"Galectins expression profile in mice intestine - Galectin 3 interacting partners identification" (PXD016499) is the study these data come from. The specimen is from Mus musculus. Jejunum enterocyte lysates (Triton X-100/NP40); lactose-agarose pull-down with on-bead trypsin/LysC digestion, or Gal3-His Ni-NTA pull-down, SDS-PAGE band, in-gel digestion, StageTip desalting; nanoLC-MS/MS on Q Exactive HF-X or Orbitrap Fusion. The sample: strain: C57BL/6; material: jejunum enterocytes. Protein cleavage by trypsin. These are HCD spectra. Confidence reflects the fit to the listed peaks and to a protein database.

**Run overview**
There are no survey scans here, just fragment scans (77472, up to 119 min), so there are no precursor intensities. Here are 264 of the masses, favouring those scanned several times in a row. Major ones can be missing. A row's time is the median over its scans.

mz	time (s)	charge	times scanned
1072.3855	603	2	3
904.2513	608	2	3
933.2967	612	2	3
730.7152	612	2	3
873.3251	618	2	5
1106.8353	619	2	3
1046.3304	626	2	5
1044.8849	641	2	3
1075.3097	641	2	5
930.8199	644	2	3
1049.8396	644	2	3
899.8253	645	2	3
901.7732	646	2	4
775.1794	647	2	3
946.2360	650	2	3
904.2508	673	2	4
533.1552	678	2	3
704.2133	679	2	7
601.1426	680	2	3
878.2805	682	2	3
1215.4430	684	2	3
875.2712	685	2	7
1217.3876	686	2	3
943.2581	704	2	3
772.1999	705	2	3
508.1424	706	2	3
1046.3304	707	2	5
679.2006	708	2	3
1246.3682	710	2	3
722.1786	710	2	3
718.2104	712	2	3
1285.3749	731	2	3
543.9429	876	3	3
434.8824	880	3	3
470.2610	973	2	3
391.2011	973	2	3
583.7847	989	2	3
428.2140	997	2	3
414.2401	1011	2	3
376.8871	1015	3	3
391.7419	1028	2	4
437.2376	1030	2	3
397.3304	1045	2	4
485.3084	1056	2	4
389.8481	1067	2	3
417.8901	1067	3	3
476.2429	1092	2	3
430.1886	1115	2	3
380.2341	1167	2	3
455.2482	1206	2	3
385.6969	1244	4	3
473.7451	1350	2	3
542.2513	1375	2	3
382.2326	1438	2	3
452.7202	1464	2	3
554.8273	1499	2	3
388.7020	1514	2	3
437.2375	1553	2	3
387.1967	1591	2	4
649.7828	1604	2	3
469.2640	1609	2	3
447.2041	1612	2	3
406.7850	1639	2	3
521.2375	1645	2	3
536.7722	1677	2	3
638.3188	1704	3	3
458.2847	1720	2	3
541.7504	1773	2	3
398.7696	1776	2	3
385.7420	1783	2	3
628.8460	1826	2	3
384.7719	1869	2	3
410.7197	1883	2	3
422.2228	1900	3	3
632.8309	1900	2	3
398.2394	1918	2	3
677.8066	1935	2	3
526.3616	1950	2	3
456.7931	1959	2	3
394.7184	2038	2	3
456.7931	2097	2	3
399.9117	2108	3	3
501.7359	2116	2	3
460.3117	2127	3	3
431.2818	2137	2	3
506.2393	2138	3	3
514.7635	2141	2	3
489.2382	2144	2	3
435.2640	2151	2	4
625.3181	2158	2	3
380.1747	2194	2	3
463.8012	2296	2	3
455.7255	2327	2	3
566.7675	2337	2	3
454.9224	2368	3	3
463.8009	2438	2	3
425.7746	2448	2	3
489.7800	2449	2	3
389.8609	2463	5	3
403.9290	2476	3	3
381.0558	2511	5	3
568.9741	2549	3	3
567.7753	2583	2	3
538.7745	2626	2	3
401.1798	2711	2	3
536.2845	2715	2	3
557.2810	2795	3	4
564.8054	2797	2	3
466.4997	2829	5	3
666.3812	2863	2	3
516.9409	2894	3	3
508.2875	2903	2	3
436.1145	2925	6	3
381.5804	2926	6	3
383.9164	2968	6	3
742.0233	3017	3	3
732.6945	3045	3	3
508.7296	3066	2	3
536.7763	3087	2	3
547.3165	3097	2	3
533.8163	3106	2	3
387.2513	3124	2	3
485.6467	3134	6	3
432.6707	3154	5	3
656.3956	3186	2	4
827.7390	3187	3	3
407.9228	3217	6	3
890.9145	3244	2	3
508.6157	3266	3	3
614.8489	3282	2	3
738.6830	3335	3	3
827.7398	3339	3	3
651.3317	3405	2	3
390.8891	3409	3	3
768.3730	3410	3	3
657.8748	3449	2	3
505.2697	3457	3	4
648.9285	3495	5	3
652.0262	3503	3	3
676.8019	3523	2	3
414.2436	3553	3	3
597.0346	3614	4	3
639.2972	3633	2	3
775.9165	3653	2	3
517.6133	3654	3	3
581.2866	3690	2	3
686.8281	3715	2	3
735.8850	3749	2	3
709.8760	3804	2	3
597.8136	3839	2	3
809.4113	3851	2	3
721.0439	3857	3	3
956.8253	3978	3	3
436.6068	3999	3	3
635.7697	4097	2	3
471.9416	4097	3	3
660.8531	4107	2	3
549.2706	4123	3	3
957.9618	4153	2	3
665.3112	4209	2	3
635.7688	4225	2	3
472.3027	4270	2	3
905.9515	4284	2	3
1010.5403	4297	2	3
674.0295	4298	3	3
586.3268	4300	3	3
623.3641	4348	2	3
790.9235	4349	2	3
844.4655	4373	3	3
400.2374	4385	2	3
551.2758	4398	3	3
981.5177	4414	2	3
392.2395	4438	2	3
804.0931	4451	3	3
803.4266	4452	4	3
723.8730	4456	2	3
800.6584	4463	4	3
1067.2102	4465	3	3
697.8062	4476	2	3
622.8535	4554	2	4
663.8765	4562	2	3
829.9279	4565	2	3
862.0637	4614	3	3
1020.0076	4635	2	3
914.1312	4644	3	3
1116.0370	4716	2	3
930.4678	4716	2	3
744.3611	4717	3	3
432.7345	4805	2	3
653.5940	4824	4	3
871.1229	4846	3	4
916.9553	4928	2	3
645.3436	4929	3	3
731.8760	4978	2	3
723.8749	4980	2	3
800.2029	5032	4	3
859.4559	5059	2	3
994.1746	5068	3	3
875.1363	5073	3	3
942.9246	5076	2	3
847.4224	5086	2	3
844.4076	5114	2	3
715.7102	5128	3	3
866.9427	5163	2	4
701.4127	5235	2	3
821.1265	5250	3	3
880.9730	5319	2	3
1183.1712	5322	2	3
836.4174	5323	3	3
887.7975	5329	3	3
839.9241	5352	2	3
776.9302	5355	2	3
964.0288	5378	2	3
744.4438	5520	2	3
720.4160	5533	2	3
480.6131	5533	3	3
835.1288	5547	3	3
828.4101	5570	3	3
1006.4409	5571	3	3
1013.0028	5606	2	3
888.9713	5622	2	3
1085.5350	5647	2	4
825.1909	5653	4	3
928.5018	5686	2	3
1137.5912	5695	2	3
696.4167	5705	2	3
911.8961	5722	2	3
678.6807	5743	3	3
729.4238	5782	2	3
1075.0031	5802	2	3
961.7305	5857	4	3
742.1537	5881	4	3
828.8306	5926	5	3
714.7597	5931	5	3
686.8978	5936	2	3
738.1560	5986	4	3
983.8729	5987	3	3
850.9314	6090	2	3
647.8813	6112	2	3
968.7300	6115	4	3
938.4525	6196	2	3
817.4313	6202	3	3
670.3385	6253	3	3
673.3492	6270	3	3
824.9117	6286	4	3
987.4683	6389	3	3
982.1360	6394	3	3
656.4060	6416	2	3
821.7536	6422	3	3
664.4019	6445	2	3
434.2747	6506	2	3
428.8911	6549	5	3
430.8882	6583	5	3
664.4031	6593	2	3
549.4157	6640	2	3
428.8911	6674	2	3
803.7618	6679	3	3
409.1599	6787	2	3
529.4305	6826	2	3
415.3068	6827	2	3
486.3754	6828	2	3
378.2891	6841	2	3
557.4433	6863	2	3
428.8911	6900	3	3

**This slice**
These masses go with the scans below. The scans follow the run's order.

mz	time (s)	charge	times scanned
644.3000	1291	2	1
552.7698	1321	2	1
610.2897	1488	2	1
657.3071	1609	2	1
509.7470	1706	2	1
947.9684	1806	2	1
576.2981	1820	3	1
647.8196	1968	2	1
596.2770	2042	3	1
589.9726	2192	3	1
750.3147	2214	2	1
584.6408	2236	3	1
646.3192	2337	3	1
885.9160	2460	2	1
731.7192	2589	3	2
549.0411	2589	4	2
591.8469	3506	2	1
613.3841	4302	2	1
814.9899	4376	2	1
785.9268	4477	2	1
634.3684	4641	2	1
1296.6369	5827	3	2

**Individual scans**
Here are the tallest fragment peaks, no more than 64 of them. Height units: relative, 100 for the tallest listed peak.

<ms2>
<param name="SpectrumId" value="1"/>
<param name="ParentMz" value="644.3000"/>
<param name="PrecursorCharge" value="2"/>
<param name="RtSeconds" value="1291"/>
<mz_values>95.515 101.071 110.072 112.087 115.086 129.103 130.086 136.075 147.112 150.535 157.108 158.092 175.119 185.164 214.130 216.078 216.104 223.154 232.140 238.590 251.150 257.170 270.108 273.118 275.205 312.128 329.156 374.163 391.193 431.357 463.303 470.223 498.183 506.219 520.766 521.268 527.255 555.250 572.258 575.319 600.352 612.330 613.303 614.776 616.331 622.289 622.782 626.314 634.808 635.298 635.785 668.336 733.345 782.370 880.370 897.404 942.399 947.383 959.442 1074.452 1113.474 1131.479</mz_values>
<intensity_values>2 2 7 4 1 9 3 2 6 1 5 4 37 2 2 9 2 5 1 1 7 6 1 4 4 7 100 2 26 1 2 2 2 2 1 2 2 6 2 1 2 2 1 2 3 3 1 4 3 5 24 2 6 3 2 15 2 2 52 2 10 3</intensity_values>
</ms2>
Top candidate: RGDPELNDTDR (prob. 99%)
Ions assigned:
112.09	imm(R-NH3)
157.11	y1-H2O
158.09	y1-NH3
175.12	y1
214.13	b2
270.11	internal GDP
273.12	y2-NH3
312.13	b3-NH3
329.16	b3
374.16	y3-NH3
391.19	y3
506.22	y4
527.26	a5
555.25	b5
635.30	precursor-H2O^2+
635.79	precursor-NH3^2+
668.34	b6
733.35	y6
782.37	b7
880.37	b8-NH3
897.40	b8
959.44	y8
1074.45	y9
1113.47	b10
1131.48	y10

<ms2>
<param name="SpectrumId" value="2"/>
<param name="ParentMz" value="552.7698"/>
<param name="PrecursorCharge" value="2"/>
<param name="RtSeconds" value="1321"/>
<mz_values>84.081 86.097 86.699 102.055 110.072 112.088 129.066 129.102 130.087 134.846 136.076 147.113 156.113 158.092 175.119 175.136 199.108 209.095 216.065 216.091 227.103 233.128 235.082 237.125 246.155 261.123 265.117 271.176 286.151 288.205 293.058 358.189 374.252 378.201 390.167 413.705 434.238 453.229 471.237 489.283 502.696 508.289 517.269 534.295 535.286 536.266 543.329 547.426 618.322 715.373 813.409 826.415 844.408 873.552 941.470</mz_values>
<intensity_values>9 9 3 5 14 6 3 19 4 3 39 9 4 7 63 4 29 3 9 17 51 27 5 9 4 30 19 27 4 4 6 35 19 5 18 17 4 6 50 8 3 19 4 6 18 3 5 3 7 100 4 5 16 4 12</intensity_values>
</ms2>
Top candidate: YPEPEDKAR (prob. 99%)
Ions assigned:
84.08	imm(K-NH3)
102.06	imm(E)
112.09	imm(R-NH3)
136.08	imm(Y)
158.09	y1-NH3
175.12	y1
199.11	internal PE-CO
227.10	internal PE
233.13	a2
246.16	y2
261.12	b2
358.19	y6^2+
374.25	y3
390.17	b3
413.71	y7-H2O^2+
471.24	y8^2+
489.28	y4
618.32	y5
715.37	y6
826.42	y7-H2O
844.41	y7
941.47	y8

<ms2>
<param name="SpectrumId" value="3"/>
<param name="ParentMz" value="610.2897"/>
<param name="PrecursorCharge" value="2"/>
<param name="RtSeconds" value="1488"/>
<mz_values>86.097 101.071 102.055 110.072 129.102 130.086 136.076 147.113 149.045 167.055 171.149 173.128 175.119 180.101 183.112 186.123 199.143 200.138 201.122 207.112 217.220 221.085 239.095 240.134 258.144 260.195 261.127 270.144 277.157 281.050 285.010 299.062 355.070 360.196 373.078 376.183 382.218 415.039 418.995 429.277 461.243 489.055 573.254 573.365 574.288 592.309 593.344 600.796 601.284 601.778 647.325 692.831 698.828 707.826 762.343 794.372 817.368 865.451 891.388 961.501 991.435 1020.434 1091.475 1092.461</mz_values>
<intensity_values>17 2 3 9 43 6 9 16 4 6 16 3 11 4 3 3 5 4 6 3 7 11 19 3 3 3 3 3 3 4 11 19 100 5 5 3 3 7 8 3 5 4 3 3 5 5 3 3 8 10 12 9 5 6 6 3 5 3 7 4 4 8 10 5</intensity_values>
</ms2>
Top candidate: KAEEDWTGAGR (prob. 99%)
Ions assigned:
102.06	imm(E)
175.12	y1
183.11	b2-NH3
200.14	b2
360.20	y4
461.24	y5
573.25	b5
601.28	precursor-H2O^2+
601.78	precursor-NH3^2+
647.33	y6
762.34	y7
891.39	y8
1020.43	y9
1091.48	y10

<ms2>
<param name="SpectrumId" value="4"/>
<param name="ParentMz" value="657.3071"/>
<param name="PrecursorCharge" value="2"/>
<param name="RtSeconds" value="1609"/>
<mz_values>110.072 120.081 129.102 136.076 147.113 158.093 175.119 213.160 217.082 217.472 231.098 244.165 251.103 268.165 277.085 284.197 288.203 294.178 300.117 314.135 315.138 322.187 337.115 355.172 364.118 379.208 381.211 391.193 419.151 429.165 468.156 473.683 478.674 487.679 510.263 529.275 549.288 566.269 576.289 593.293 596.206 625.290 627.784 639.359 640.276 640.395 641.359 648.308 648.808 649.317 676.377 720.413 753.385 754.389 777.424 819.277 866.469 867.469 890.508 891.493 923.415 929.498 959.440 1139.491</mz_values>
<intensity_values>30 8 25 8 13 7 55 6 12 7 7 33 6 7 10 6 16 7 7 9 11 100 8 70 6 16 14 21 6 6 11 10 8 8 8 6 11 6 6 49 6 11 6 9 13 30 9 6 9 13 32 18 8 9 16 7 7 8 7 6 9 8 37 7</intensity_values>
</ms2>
Top candidate: none found

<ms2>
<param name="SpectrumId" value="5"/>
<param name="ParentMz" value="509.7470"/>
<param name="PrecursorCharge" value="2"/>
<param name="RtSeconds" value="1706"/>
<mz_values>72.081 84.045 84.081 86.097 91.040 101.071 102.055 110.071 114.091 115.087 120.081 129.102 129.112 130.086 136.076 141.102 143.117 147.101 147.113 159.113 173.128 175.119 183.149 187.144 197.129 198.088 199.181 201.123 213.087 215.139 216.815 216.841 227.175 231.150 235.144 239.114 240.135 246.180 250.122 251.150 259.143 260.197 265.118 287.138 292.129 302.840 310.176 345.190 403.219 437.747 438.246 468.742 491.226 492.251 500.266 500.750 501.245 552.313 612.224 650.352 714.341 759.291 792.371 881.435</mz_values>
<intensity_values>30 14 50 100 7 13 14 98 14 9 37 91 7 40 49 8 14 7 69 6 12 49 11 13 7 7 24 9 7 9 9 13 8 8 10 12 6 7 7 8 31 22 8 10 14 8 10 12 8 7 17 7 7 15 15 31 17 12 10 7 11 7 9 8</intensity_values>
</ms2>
Top candidate: HTDEEFLK (prob. 99%)
Ions assigned:
84.05	imm(E-H2O)
84.08	imm(K-NH3)
86.10	imm(L/I)
102.06	imm(E)
110.07	imm(H)
120.08	imm(F)
129.10	y1-H2O
130.09	y1-NH3
147.11	y1
239.11	b2
260.20	y2
612.22	b5
759.29	b6
881.44	y7

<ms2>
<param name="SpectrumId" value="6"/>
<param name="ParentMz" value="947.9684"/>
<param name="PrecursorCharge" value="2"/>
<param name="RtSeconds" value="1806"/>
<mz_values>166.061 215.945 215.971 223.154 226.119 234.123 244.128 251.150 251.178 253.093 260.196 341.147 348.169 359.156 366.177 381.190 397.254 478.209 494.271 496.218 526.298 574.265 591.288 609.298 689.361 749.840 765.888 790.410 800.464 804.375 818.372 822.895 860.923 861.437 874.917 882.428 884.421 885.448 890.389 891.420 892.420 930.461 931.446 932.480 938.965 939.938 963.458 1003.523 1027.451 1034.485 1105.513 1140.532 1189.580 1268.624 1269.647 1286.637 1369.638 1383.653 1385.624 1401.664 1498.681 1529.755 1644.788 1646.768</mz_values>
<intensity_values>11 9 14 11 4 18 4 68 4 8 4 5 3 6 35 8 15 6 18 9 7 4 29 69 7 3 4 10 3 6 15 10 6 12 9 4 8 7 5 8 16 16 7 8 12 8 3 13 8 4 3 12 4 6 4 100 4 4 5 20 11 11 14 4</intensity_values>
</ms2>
Top candidate: LHDKDPGEAAATYEHIK (prob. 99%)
Ions assigned:
223.15	a2
244.13	internal DK
251.15	b2
253.09	internal HD
260.20	y2
348.17	b3-H2O
359.16	internal DKD
366.18	b3
381.19	internal HDK
397.25	y3
494.27	b4
496.22	internal HDKD
526.30	y4
591.29	b5-H2O
609.30	b5
689.36	y5
749.84	b14^2+
790.41	y6
818.37	b15^2+
822.90	y15^2+
861.44	y7
874.92	b16^2+
882.43	y16-H2O^2+
891.42	y16^2+
892.42	b8
932.48	y8
938.97	precursor-H2O^2+
963.46	b9
1003.52	y9
1034.49	b10
1105.51	b11
1189.58	y11
1268.62	y12-H2O
1286.64	y12
1369.64	b13
1383.65	y13-H2O
1401.66	y13
1498.68	b14
1529.76	y14
1644.79	y15

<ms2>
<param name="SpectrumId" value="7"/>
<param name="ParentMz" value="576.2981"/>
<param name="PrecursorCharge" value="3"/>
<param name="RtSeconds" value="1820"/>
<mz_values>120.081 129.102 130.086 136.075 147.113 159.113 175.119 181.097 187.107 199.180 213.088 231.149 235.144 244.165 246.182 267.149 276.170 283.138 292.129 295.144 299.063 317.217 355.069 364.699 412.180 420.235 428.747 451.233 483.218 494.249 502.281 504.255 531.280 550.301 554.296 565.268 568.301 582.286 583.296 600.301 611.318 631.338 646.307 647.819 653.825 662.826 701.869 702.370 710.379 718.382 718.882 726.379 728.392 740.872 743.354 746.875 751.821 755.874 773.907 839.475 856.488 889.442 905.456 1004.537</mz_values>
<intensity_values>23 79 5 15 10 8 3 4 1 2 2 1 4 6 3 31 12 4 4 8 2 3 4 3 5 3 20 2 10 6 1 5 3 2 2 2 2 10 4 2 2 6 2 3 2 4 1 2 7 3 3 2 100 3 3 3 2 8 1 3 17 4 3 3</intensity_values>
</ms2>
Top candidate: YQLSIHKNPN[Deamidated]ASEPK (prob. 75%) or something else (prob. 25%)
Ions assigned:
129.10	y1-H2O
130.09	y1-NH3
136.08	imm(Y)
147.11	y1
187.11	y3^2+
244.17	y2
292.13	b2
531.28	y5
646.31	y6
718.38	y13^2+
718.88	y13^2+ isotope
743.35	y7

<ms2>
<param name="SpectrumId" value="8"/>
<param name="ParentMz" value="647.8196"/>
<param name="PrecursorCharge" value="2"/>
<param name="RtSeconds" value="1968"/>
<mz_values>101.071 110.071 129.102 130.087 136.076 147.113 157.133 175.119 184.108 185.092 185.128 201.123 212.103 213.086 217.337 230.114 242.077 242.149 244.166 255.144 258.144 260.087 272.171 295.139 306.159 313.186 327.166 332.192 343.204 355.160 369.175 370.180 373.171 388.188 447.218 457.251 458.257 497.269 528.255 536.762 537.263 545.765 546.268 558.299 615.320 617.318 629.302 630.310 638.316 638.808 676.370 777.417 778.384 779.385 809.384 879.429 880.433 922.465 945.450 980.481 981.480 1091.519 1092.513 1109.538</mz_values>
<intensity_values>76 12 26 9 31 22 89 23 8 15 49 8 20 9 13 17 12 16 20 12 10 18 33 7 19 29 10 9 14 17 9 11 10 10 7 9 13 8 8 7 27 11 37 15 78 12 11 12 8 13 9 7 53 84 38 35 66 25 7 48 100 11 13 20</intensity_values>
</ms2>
Top candidate: N[Deamidated]GSLIC[Carbamidomethyl]TASKDK (prob. 75%) or something else (prob. 25%)
Ions assigned:
129.10	y1-H2O
130.09	y1-NH3
147.11	y1
242.08	b3-H2O
260.09	b3
355.16	b4-H2O
373.17	b4
638.81	precursor-H2O^2+
809.38	y7
922.47	y8

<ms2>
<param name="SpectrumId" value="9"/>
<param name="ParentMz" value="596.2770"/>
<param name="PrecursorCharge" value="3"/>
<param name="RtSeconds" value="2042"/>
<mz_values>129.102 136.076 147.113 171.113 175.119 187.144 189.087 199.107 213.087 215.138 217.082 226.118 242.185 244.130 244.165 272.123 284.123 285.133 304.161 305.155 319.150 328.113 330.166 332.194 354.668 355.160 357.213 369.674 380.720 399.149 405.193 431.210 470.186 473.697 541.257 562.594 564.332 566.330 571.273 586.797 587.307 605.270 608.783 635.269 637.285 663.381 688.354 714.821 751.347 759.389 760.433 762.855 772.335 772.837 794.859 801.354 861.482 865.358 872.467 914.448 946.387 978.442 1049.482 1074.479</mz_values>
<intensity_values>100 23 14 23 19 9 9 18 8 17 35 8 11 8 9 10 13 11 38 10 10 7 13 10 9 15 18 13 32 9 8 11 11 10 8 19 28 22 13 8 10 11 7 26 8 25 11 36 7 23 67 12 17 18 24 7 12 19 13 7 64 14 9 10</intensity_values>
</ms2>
Top candidate: TPSVESHALTEPM[Oxidation]EDK (prob. 99%)
Ions assigned:
129.10	y1-H2O
147.11	y1
171.11	a2
199.11	b2
244.13	y2-H2O
369.67	b7^2+
405.19	b8^2+
562.59	y15^3+
571.27	y5-CH4SO
635.27	y5
637.29	y11^2+
751.35	y13^2+
794.86	y14^2+
865.36	y7
914.45	y8-CH4SO
978.44	y8
1049.48	y9
Likely co-fragmented peptide: SEITPPPPQPK, 2+, precursor 595.83. Ions: b2 217.08, y2 244.17, b3 330.17, b4 431.21, y5 566.33, y6 663.38, y7 760.43, y8 861.48

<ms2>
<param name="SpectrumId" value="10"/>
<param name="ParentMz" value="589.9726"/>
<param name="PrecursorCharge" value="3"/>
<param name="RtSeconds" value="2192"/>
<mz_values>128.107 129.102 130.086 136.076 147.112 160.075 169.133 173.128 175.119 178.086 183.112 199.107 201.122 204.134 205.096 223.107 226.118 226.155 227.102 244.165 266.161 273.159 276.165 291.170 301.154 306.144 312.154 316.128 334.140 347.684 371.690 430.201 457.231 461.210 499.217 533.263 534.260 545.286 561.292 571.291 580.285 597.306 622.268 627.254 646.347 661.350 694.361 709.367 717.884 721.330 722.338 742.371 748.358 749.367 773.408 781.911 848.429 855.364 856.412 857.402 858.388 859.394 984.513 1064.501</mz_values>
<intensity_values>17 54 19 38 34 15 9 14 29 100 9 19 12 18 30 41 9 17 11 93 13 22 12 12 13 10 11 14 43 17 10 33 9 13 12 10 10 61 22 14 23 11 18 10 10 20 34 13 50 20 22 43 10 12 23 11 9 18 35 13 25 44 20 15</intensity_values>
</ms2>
Top candidate: [Acetyl]-YQLSIHKNPNASEPK (prob. 80%) or something else (prob. 20%)
Ions assigned:
129.10	y1-H2O
130.09	y1-NH3
136.08	imm(Y)
147.11	y1
173.13	internal LS-CO
178.09	a1
183.11	internal LS-H2O
199.11	internal EP-CO
201.12	internal LS
226.16	y2-H2O
227.10	internal EP
244.17	y2
266.16	internal HK
306.14	a2
316.13	b2-H2O
334.14	b2
371.69	y7^2+
430.20	b3-NH3
499.22	internal PNASE
534.26	b4
561.29	y10^2+
661.35	y12^2+
709.37	y13-NH3^2+
717.88	y13^2+
742.37	y7
773.41	y14-NH3^2+
781.91	y14^2+
856.41	y8
984.51	y9

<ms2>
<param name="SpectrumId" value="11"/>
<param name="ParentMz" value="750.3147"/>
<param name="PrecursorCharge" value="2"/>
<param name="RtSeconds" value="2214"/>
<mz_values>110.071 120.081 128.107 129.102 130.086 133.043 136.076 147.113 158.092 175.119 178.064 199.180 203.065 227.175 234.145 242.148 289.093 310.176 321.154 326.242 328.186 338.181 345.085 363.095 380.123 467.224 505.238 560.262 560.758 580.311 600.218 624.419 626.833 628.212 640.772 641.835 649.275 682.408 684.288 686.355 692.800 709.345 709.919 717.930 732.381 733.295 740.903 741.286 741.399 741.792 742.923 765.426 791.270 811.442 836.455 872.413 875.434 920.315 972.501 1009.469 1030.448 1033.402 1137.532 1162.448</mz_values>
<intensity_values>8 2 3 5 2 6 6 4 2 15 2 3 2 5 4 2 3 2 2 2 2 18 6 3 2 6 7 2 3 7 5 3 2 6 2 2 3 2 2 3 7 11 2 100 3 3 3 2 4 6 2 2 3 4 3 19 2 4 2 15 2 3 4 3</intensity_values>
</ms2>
Top candidate: DSC[Carbamidomethyl]QHYEIEYR (prob. 99%)
Ions assigned:
110.07	imm(H)
133.04	imm(C(cam))
136.08	imm(Y)
158.09	y1-NH3
175.12	y1
203.07	b2
289.09	internal C[Carbamidomethyl]Q
321.15	y2-NH3
338.18	y2
345.09	b3-H2O
363.10	b3
467.22	y3
505.24	y7^2+
560.26	y8-H2O^2+
560.76	y8-NH3^2+
580.31	y4
600.22	a5
628.21	b5
640.77	y9-NH3^2+
649.28	y9^2+
684.29	y10-NH3^2+
692.80	y10^2+
709.35	y5
741.79	precursor-NH3^2+
791.27	b6
872.41	y6
920.32	b7
1009.47	y7
1033.40	b8
1137.53	y8
1162.45	b9

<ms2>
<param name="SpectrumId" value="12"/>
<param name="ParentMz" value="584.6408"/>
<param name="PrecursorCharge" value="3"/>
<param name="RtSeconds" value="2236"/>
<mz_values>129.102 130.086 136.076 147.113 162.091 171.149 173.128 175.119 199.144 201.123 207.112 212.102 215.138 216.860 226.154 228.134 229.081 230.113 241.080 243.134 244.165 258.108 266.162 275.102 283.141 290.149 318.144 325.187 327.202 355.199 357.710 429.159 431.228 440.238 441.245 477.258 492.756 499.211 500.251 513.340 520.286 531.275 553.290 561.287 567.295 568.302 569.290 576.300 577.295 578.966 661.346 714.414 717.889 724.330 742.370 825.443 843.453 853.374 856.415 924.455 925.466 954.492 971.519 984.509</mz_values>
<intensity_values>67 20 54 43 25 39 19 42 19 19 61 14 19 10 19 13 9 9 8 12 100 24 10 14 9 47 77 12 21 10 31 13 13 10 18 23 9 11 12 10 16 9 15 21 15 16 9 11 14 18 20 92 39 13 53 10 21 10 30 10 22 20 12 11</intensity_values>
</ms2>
Top candidate: [Delta:H(2)C(2)]-YQLSIHKNPNASEPK (prob. 85%) or something else (prob. 15%)
Ions assigned:
129.10	y1-H2O
130.09	y1-NH3
136.08	imm(Y)
147.11	y1
162.09	a1
173.13	internal LS-CO
201.12	internal LS
212.10	internal NP
226.15	y2-H2O
244.17	y2
266.16	internal HK
283.14	internal PNA
290.15	a2
318.14	b2
355.20	y3-H2O
431.23	b3
440.24	b7-NH3^2+
477.26	internal HKNP
492.76	y9^2+
499.21	internal PNASE
500.25	b4-H2O
531.28	y5
561.29	y10^2+
578.97	precursor-NH3^3+
661.35	y12^2+
717.89	y13^2+
742.37	y7
856.42	y8
984.51	y9

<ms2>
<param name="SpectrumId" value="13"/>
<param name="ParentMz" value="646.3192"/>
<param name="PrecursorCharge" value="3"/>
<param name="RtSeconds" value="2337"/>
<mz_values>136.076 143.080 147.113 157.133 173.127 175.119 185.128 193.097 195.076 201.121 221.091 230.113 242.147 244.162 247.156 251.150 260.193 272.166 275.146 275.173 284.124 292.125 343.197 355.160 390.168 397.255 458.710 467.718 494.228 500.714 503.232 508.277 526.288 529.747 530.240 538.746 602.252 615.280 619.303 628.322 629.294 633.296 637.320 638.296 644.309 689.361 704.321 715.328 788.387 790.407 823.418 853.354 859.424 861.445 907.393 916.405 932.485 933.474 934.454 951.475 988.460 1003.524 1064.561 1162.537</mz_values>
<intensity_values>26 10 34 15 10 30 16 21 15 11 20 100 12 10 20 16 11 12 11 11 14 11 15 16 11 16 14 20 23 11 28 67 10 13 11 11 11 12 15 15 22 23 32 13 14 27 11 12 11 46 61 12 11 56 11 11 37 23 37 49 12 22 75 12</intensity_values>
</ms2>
Top candidate: [Acetyl]-LHDKDPGEAAATYEHIK (prob. 40%) or something else (prob. 60%)
Ions assigned:
136.08	imm(Y)
147.11	y1
260.19	y2
275.15	b2-H2O
284.12	internal PGE
355.16	internal PGEA
397.26	y3
458.71	b8-H2O^2+
467.72	b8^2+
494.23	b9-H2O^2+
503.23	b9^2+
526.29	y4
529.75	b10-H2O^2+
530.24	b10-NH3^2+
538.75	b10^2+
633.30	b5-H2O
689.36	y5
790.41	y6
861.45	y7
916.41	b8-H2O
932.49	y8
1003.52	y9

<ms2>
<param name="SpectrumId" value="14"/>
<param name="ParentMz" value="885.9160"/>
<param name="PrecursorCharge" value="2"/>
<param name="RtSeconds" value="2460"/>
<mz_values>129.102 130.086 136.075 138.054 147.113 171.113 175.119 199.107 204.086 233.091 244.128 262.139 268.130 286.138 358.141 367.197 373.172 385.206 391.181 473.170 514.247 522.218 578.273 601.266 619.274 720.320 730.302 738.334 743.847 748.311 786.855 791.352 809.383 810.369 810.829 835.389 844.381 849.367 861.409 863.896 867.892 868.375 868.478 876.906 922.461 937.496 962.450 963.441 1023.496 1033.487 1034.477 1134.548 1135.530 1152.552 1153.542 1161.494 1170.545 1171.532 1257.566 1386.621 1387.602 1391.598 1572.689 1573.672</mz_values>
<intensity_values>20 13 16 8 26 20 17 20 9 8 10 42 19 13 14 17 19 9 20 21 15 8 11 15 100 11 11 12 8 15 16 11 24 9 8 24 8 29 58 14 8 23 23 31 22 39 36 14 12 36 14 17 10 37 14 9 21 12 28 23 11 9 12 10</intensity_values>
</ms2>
Compared with scan 9, this peptide measures about 15.99 Da lighter. The peaks in common include scan 9's b2 and y1. Moved by the same mass, divided by the ion's charge: scan 9's y5 to 619.27, y7 to 849.37, y8 to 962.45, y9 to 1033.49, y14^2+ to 786.86.
Top candidate: TPSVESHALTEPMEDK (prob. 99%)
Ions assigned:
129.10	y1-H2O
130.09	y1-NH3
147.11	y1
171.11	a2
199.11	b2
244.13	y2-H2O
262.14	y2
268.13	b3-H2O
286.14	b3
358.14	internal EPM
367.20	b4-H2O
373.17	y3-H2O
385.21	b4
391.18	y3
473.17	internal PMED
514.25	b5
522.22	y4
601.27	y5-H2O
619.27	y5
720.32	b7-H2O
730.30	y6-H2O
738.33	b7
748.31	y6
786.86	y14^2+
809.38	b8
835.39	y15^2+
849.37	y7
876.91	precursor-H2O^2+
922.46	b9
962.45	y8
1023.50	b10
1033.49	y9
1134.55	b11-H2O
1152.55	b11
1170.55	y10
1257.57	y11
1386.62	y12

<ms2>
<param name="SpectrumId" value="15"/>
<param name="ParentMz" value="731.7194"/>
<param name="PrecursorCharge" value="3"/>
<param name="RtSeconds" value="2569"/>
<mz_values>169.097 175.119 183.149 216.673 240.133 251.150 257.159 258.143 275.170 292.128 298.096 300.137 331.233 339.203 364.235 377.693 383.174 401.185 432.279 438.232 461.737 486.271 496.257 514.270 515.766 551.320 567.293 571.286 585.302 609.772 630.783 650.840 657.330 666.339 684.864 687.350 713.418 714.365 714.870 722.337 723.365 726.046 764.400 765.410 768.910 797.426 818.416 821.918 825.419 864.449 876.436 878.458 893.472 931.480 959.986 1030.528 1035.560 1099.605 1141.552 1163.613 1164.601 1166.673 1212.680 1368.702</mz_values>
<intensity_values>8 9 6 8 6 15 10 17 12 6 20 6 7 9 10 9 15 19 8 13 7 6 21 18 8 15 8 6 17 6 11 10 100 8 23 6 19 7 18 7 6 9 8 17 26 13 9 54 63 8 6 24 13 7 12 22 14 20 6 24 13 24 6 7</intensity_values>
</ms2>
Top candidate: RLGQSDPAPLQHQVDIYQK (prob. 99%)
Ions assigned:
169.10	internal PA
257.16	y2-H2O
258.14	y2-NH3
275.17	y2
292.13	internal YQ
339.20	internal PLQ
377.69	b7^2+
438.23	y3
461.74	b9^2+
515.77	y8^2+
551.32	y4
571.29	y9-NH3^2+
650.84	b12^2+
657.33	b6
666.34	y5
684.86	y11^2+
714.87	b13^2+
726.05	precursor-NH3^3+
764.40	b14^2+
765.41	y6
768.91	y13^2+
797.43	a8
821.92	b15^2+
825.42	b8
876.44	y7-NH3
878.46	b16^2+
893.47	y7
959.99	b17^2+
1030.53	y8
1035.56	b10
1141.55	y9-NH3
1163.61	b11
1368.70	y11

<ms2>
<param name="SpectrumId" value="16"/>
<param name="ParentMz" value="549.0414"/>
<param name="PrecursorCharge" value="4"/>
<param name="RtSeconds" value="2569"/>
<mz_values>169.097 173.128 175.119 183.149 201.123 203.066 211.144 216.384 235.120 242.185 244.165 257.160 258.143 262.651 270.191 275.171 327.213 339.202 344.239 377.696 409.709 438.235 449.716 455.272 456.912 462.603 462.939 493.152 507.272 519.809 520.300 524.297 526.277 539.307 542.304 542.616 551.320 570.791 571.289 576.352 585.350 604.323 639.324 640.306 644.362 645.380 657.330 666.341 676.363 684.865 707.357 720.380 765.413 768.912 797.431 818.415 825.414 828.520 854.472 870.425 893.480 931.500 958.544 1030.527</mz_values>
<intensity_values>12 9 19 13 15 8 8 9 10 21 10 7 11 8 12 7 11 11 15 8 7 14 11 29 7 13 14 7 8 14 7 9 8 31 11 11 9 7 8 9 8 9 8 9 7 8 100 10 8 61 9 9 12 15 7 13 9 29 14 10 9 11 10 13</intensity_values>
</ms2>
Same neutral mass as scan 15, in a different charge state and at about the same time. Recurring here: scan 15's y3, y4, y5, y6, y7, y8, y11^2+ and y13^2+.
Top candidate: RLGQSDPAPLQHQVDIYQK (prob. 99%)
Ions assigned:
169.10	internal PA
183.15	internal PL-CO
203.07	internal SD
211.14	internal PL
257.16	y2-H2O
258.14	y2-NH3
262.65	b5-H2O^2+
270.19	b2
275.17	y2
327.21	b3
339.20	internal PLQ
377.70	b7^2+
438.24	y3
455.27	b4
456.91	y11^3+
524.30	b5-H2O
542.30	b5
551.32	y4
570.79	y9-H2O^2+
571.29	y9-NH3^2+
604.32	internal PLQHQ
639.32	b6-H2O
640.31	b6-NH3
657.33	b6
666.34	y5
676.36	y11-NH3^2+
684.87	y11^2+
720.38	y12^2+
765.41	y6
768.91	y13^2+
825.41	b8
893.48	y7
1030.53	y8

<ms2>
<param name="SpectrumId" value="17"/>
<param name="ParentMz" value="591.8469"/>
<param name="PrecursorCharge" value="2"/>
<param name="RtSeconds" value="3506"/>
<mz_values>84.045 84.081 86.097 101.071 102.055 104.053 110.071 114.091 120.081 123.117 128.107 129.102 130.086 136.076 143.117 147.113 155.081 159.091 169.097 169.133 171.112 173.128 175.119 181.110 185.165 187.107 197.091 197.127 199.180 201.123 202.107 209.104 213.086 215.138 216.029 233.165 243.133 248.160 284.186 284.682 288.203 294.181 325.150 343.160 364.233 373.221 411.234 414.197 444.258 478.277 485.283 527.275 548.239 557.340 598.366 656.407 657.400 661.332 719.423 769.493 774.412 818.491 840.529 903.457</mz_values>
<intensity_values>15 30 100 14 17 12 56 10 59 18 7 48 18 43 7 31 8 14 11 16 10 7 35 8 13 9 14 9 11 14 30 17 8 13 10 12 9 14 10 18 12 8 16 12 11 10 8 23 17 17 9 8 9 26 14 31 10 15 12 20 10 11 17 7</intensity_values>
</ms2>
Top candidate: [Acetyl]-ATQALVLAPTR (prob. 85%) or something else (prob. 15%)
Ions assigned:
84.05	imm(Q-NH3)
86.10	imm(L/I)
101.07	imm(Q)
175.12	y1
187.11	a2
197.09	b2-H2O
325.15	b3-H2O
343.16	b3
373.22	y3
414.20	b4
444.26	y4
527.28	b5
557.34	y5
656.41	y6
769.49	y7
840.53	y8

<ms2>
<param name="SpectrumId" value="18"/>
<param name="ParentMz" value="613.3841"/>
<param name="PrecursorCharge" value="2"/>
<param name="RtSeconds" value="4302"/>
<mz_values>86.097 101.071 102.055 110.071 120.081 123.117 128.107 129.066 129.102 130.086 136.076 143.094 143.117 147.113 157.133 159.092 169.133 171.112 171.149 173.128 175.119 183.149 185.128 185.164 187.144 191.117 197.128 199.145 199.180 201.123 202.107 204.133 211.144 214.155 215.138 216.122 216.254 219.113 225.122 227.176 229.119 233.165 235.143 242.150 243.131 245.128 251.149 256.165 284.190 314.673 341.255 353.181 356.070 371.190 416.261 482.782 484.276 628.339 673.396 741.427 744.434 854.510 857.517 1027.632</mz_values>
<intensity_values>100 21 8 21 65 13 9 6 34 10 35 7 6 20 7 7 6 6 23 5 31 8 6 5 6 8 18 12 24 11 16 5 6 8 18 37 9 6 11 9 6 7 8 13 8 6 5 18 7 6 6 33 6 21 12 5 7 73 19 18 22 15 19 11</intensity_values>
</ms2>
Top candidate: VVGLLAGTLGVAR (prob. 99%)
Ions assigned:
86.10	imm(L/I)
171.15	a2
175.12	y1
199.15	b2
242.15	internal LAG
256.17	b3
673.40	y7
744.43	y8
857.52	y9
1027.63	y11
Likely co-fragmented peptide: ELQLIPDQLR, 2+, precursor 612.85. Ions: b3 371.19, y3 416.26, b4 484.28, y5 628.34, y6 741.43, y7 854.51

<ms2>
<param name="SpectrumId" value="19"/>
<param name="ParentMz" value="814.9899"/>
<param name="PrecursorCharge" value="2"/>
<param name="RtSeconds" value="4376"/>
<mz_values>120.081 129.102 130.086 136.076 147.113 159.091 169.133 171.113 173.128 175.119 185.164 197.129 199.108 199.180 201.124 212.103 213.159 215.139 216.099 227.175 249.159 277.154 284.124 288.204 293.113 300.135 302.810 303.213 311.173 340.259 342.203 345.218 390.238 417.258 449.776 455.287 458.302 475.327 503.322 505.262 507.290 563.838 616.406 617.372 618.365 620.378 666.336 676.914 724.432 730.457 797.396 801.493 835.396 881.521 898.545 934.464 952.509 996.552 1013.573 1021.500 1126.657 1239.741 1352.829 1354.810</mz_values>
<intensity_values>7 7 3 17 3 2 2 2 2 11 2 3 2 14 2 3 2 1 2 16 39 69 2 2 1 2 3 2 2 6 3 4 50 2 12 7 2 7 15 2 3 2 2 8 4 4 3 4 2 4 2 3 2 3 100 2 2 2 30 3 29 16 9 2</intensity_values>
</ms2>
Top candidate: YIIILDPAISINKR (prob. 99%)
Ions assigned:
136.08	imm(Y)
173.13	internal IS-CO
175.12	y1
199.18	internal II-CO
201.12	internal IS
227.18	internal II
249.16	a2
277.15	b2
284.12	internal DPA
303.21	y2
340.26	internal III
342.20	internal ILD
390.24	b3
417.26	y3
449.78	y8^2+
455.29	internal IILD
475.33	a4
503.32	b4
507.29	y9^2+
616.41	b5
617.37	y5
620.38	y11^2+
676.91	y12^2+
730.46	y6
801.49	y7
881.52	b8-H2O
898.55	y8
996.55	y9-NH3
1013.57	y9
1126.66	y10
1239.74	y11
1352.83	y12

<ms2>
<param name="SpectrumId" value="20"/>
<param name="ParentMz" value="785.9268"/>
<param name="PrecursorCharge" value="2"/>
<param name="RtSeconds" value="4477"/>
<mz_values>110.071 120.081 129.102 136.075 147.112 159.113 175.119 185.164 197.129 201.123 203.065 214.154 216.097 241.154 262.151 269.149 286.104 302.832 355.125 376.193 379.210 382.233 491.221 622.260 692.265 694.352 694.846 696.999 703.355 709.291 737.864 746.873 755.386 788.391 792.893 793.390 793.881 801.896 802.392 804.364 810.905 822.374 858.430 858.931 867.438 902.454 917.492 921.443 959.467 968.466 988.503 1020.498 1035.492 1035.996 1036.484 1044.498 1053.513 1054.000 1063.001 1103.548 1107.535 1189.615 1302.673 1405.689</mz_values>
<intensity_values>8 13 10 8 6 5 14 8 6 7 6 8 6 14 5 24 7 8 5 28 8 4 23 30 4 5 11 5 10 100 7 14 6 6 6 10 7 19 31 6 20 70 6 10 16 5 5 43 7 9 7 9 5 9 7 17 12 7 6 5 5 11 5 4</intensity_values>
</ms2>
Top candidate: no confident match
Part of the spectrum fits: QIHEEEIRELQSQISDTSVVLSMDNSR, 4+, precursor 786.64. Ions: y1 175.12, y2 262.15, y3 376.19, b3 379.21, y4 491.22, y5 622.26, y6 709.29, y7 822.37, y8 921.44

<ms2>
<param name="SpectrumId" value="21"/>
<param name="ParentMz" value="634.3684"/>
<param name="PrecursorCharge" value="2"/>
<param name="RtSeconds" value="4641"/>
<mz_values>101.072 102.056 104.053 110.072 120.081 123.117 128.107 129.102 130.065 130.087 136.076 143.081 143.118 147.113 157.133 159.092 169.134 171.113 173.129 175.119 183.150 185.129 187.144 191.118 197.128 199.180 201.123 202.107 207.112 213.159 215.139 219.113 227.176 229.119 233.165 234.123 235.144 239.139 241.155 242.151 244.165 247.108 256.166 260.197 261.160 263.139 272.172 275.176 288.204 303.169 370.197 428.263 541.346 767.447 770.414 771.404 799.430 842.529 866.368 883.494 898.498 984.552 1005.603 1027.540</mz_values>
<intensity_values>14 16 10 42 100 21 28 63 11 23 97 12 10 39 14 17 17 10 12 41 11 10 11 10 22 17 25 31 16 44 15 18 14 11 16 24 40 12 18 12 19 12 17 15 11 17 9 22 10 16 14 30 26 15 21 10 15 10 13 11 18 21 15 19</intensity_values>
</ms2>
Top candidate: VYYEVIQLIK (prob. 90%)
Ions assigned:
101.07	imm(Q)
102.06	imm(E)
129.10	y1-H2O
130.09	y1-NH3
136.08	imm(Y)
147.11	y1
235.14	a2
260.20	y2
263.14	b2
842.53	y7
1005.60	y8

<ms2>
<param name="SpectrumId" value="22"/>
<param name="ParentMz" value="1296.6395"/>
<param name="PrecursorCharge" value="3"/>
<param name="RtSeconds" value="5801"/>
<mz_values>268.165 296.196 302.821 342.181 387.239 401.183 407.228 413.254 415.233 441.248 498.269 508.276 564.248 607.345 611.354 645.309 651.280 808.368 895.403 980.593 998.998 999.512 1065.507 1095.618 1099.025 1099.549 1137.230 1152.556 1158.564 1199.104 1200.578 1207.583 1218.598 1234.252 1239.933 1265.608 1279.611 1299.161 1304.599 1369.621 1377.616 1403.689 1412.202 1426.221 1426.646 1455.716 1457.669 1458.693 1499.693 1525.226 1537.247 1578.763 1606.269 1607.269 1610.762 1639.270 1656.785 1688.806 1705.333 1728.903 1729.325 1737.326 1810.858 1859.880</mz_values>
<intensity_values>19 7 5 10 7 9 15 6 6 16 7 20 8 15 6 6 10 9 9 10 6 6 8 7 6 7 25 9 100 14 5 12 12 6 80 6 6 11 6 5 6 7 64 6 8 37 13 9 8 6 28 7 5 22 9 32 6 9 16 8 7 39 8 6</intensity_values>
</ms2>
Top candidate: GIPFPVGM[Oxidation]YSPESLSLAENTSNVRDDDIFIVTYPK (prob. 99%)
Ions assigned:
268.17	b3
342.18	internal PFP
387.24	a4
401.18	internal PVGM[Oxidation]
407.23	y3
415.23	b4
441.25	internal PFPV
498.27	internal PFPVG
508.28	y4
564.25	internal PVGM[Oxidation]Y
607.35	y5
611.35	b6
645.31	internal PFPVGM[Oxidation]
651.28	internal PVGM[Oxidation]YS
980.59	y8
999.00	y17^2+
1065.51	b10
1095.62	y9
1099.03	y19^2+
1199.10	y21^2+
1207.58	y32^3+
1239.93	y33^3+
1299.16	y23^2+
1403.69	y25-NH3^2+
1412.20	y25^2+
1455.72	y26^2+
1537.25	y27^2+
1578.76	b15
1610.76	y28^2+
1639.27	y29^2+
1688.81	y30^2+
1705.33	y31-CH4SO^2+
1737.33	y31^2+
1810.86	y32^2+

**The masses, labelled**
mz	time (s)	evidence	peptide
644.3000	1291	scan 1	RGDPELNDTDR
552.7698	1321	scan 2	YPEPEDKAR
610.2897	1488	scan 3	KAEEDWTGAGR
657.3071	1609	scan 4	unknown
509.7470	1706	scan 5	HTDEEFLK
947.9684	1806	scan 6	LHDKDPGEAAATYEHIK
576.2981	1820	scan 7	YQLSIHKNPN[Deamidated]ASEPK (uncertain)
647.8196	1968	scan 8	N[Deamidated]GSLIC[Carbamidomethyl]TASKDK (uncertain)
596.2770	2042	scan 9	TPSVESHALTEPM[Oxidation]EDK
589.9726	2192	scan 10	[Acetyl]-YQLSIHKNPNASEPK (uncertain)
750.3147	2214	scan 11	DSC[Carbamidomethyl]QHYEIEYR
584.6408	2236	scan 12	[Delta:H(2)C(2)]-YQLSIHKNPNASEPK
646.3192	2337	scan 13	[Acetyl]-LHDKDPGEAAATYEHIK (only a guess)
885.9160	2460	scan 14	TPSVESHALTEPMEDK
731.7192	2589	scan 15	RLGQSDPAPLQHQVDIYQK
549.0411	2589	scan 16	RLGQSDPAPLQHQVDIYQK
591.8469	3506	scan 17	[Acetyl]-ATQALVLAPTR
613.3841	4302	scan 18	VVGLLAGTLGVAR
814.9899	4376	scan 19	YIIILDPAISINKR
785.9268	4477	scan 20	unknown
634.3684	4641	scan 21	VYYEVIQLIK
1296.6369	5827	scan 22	GIPFPVGM[Oxidation]YSPESLSLAENTSNVRDDDIFIVTYPK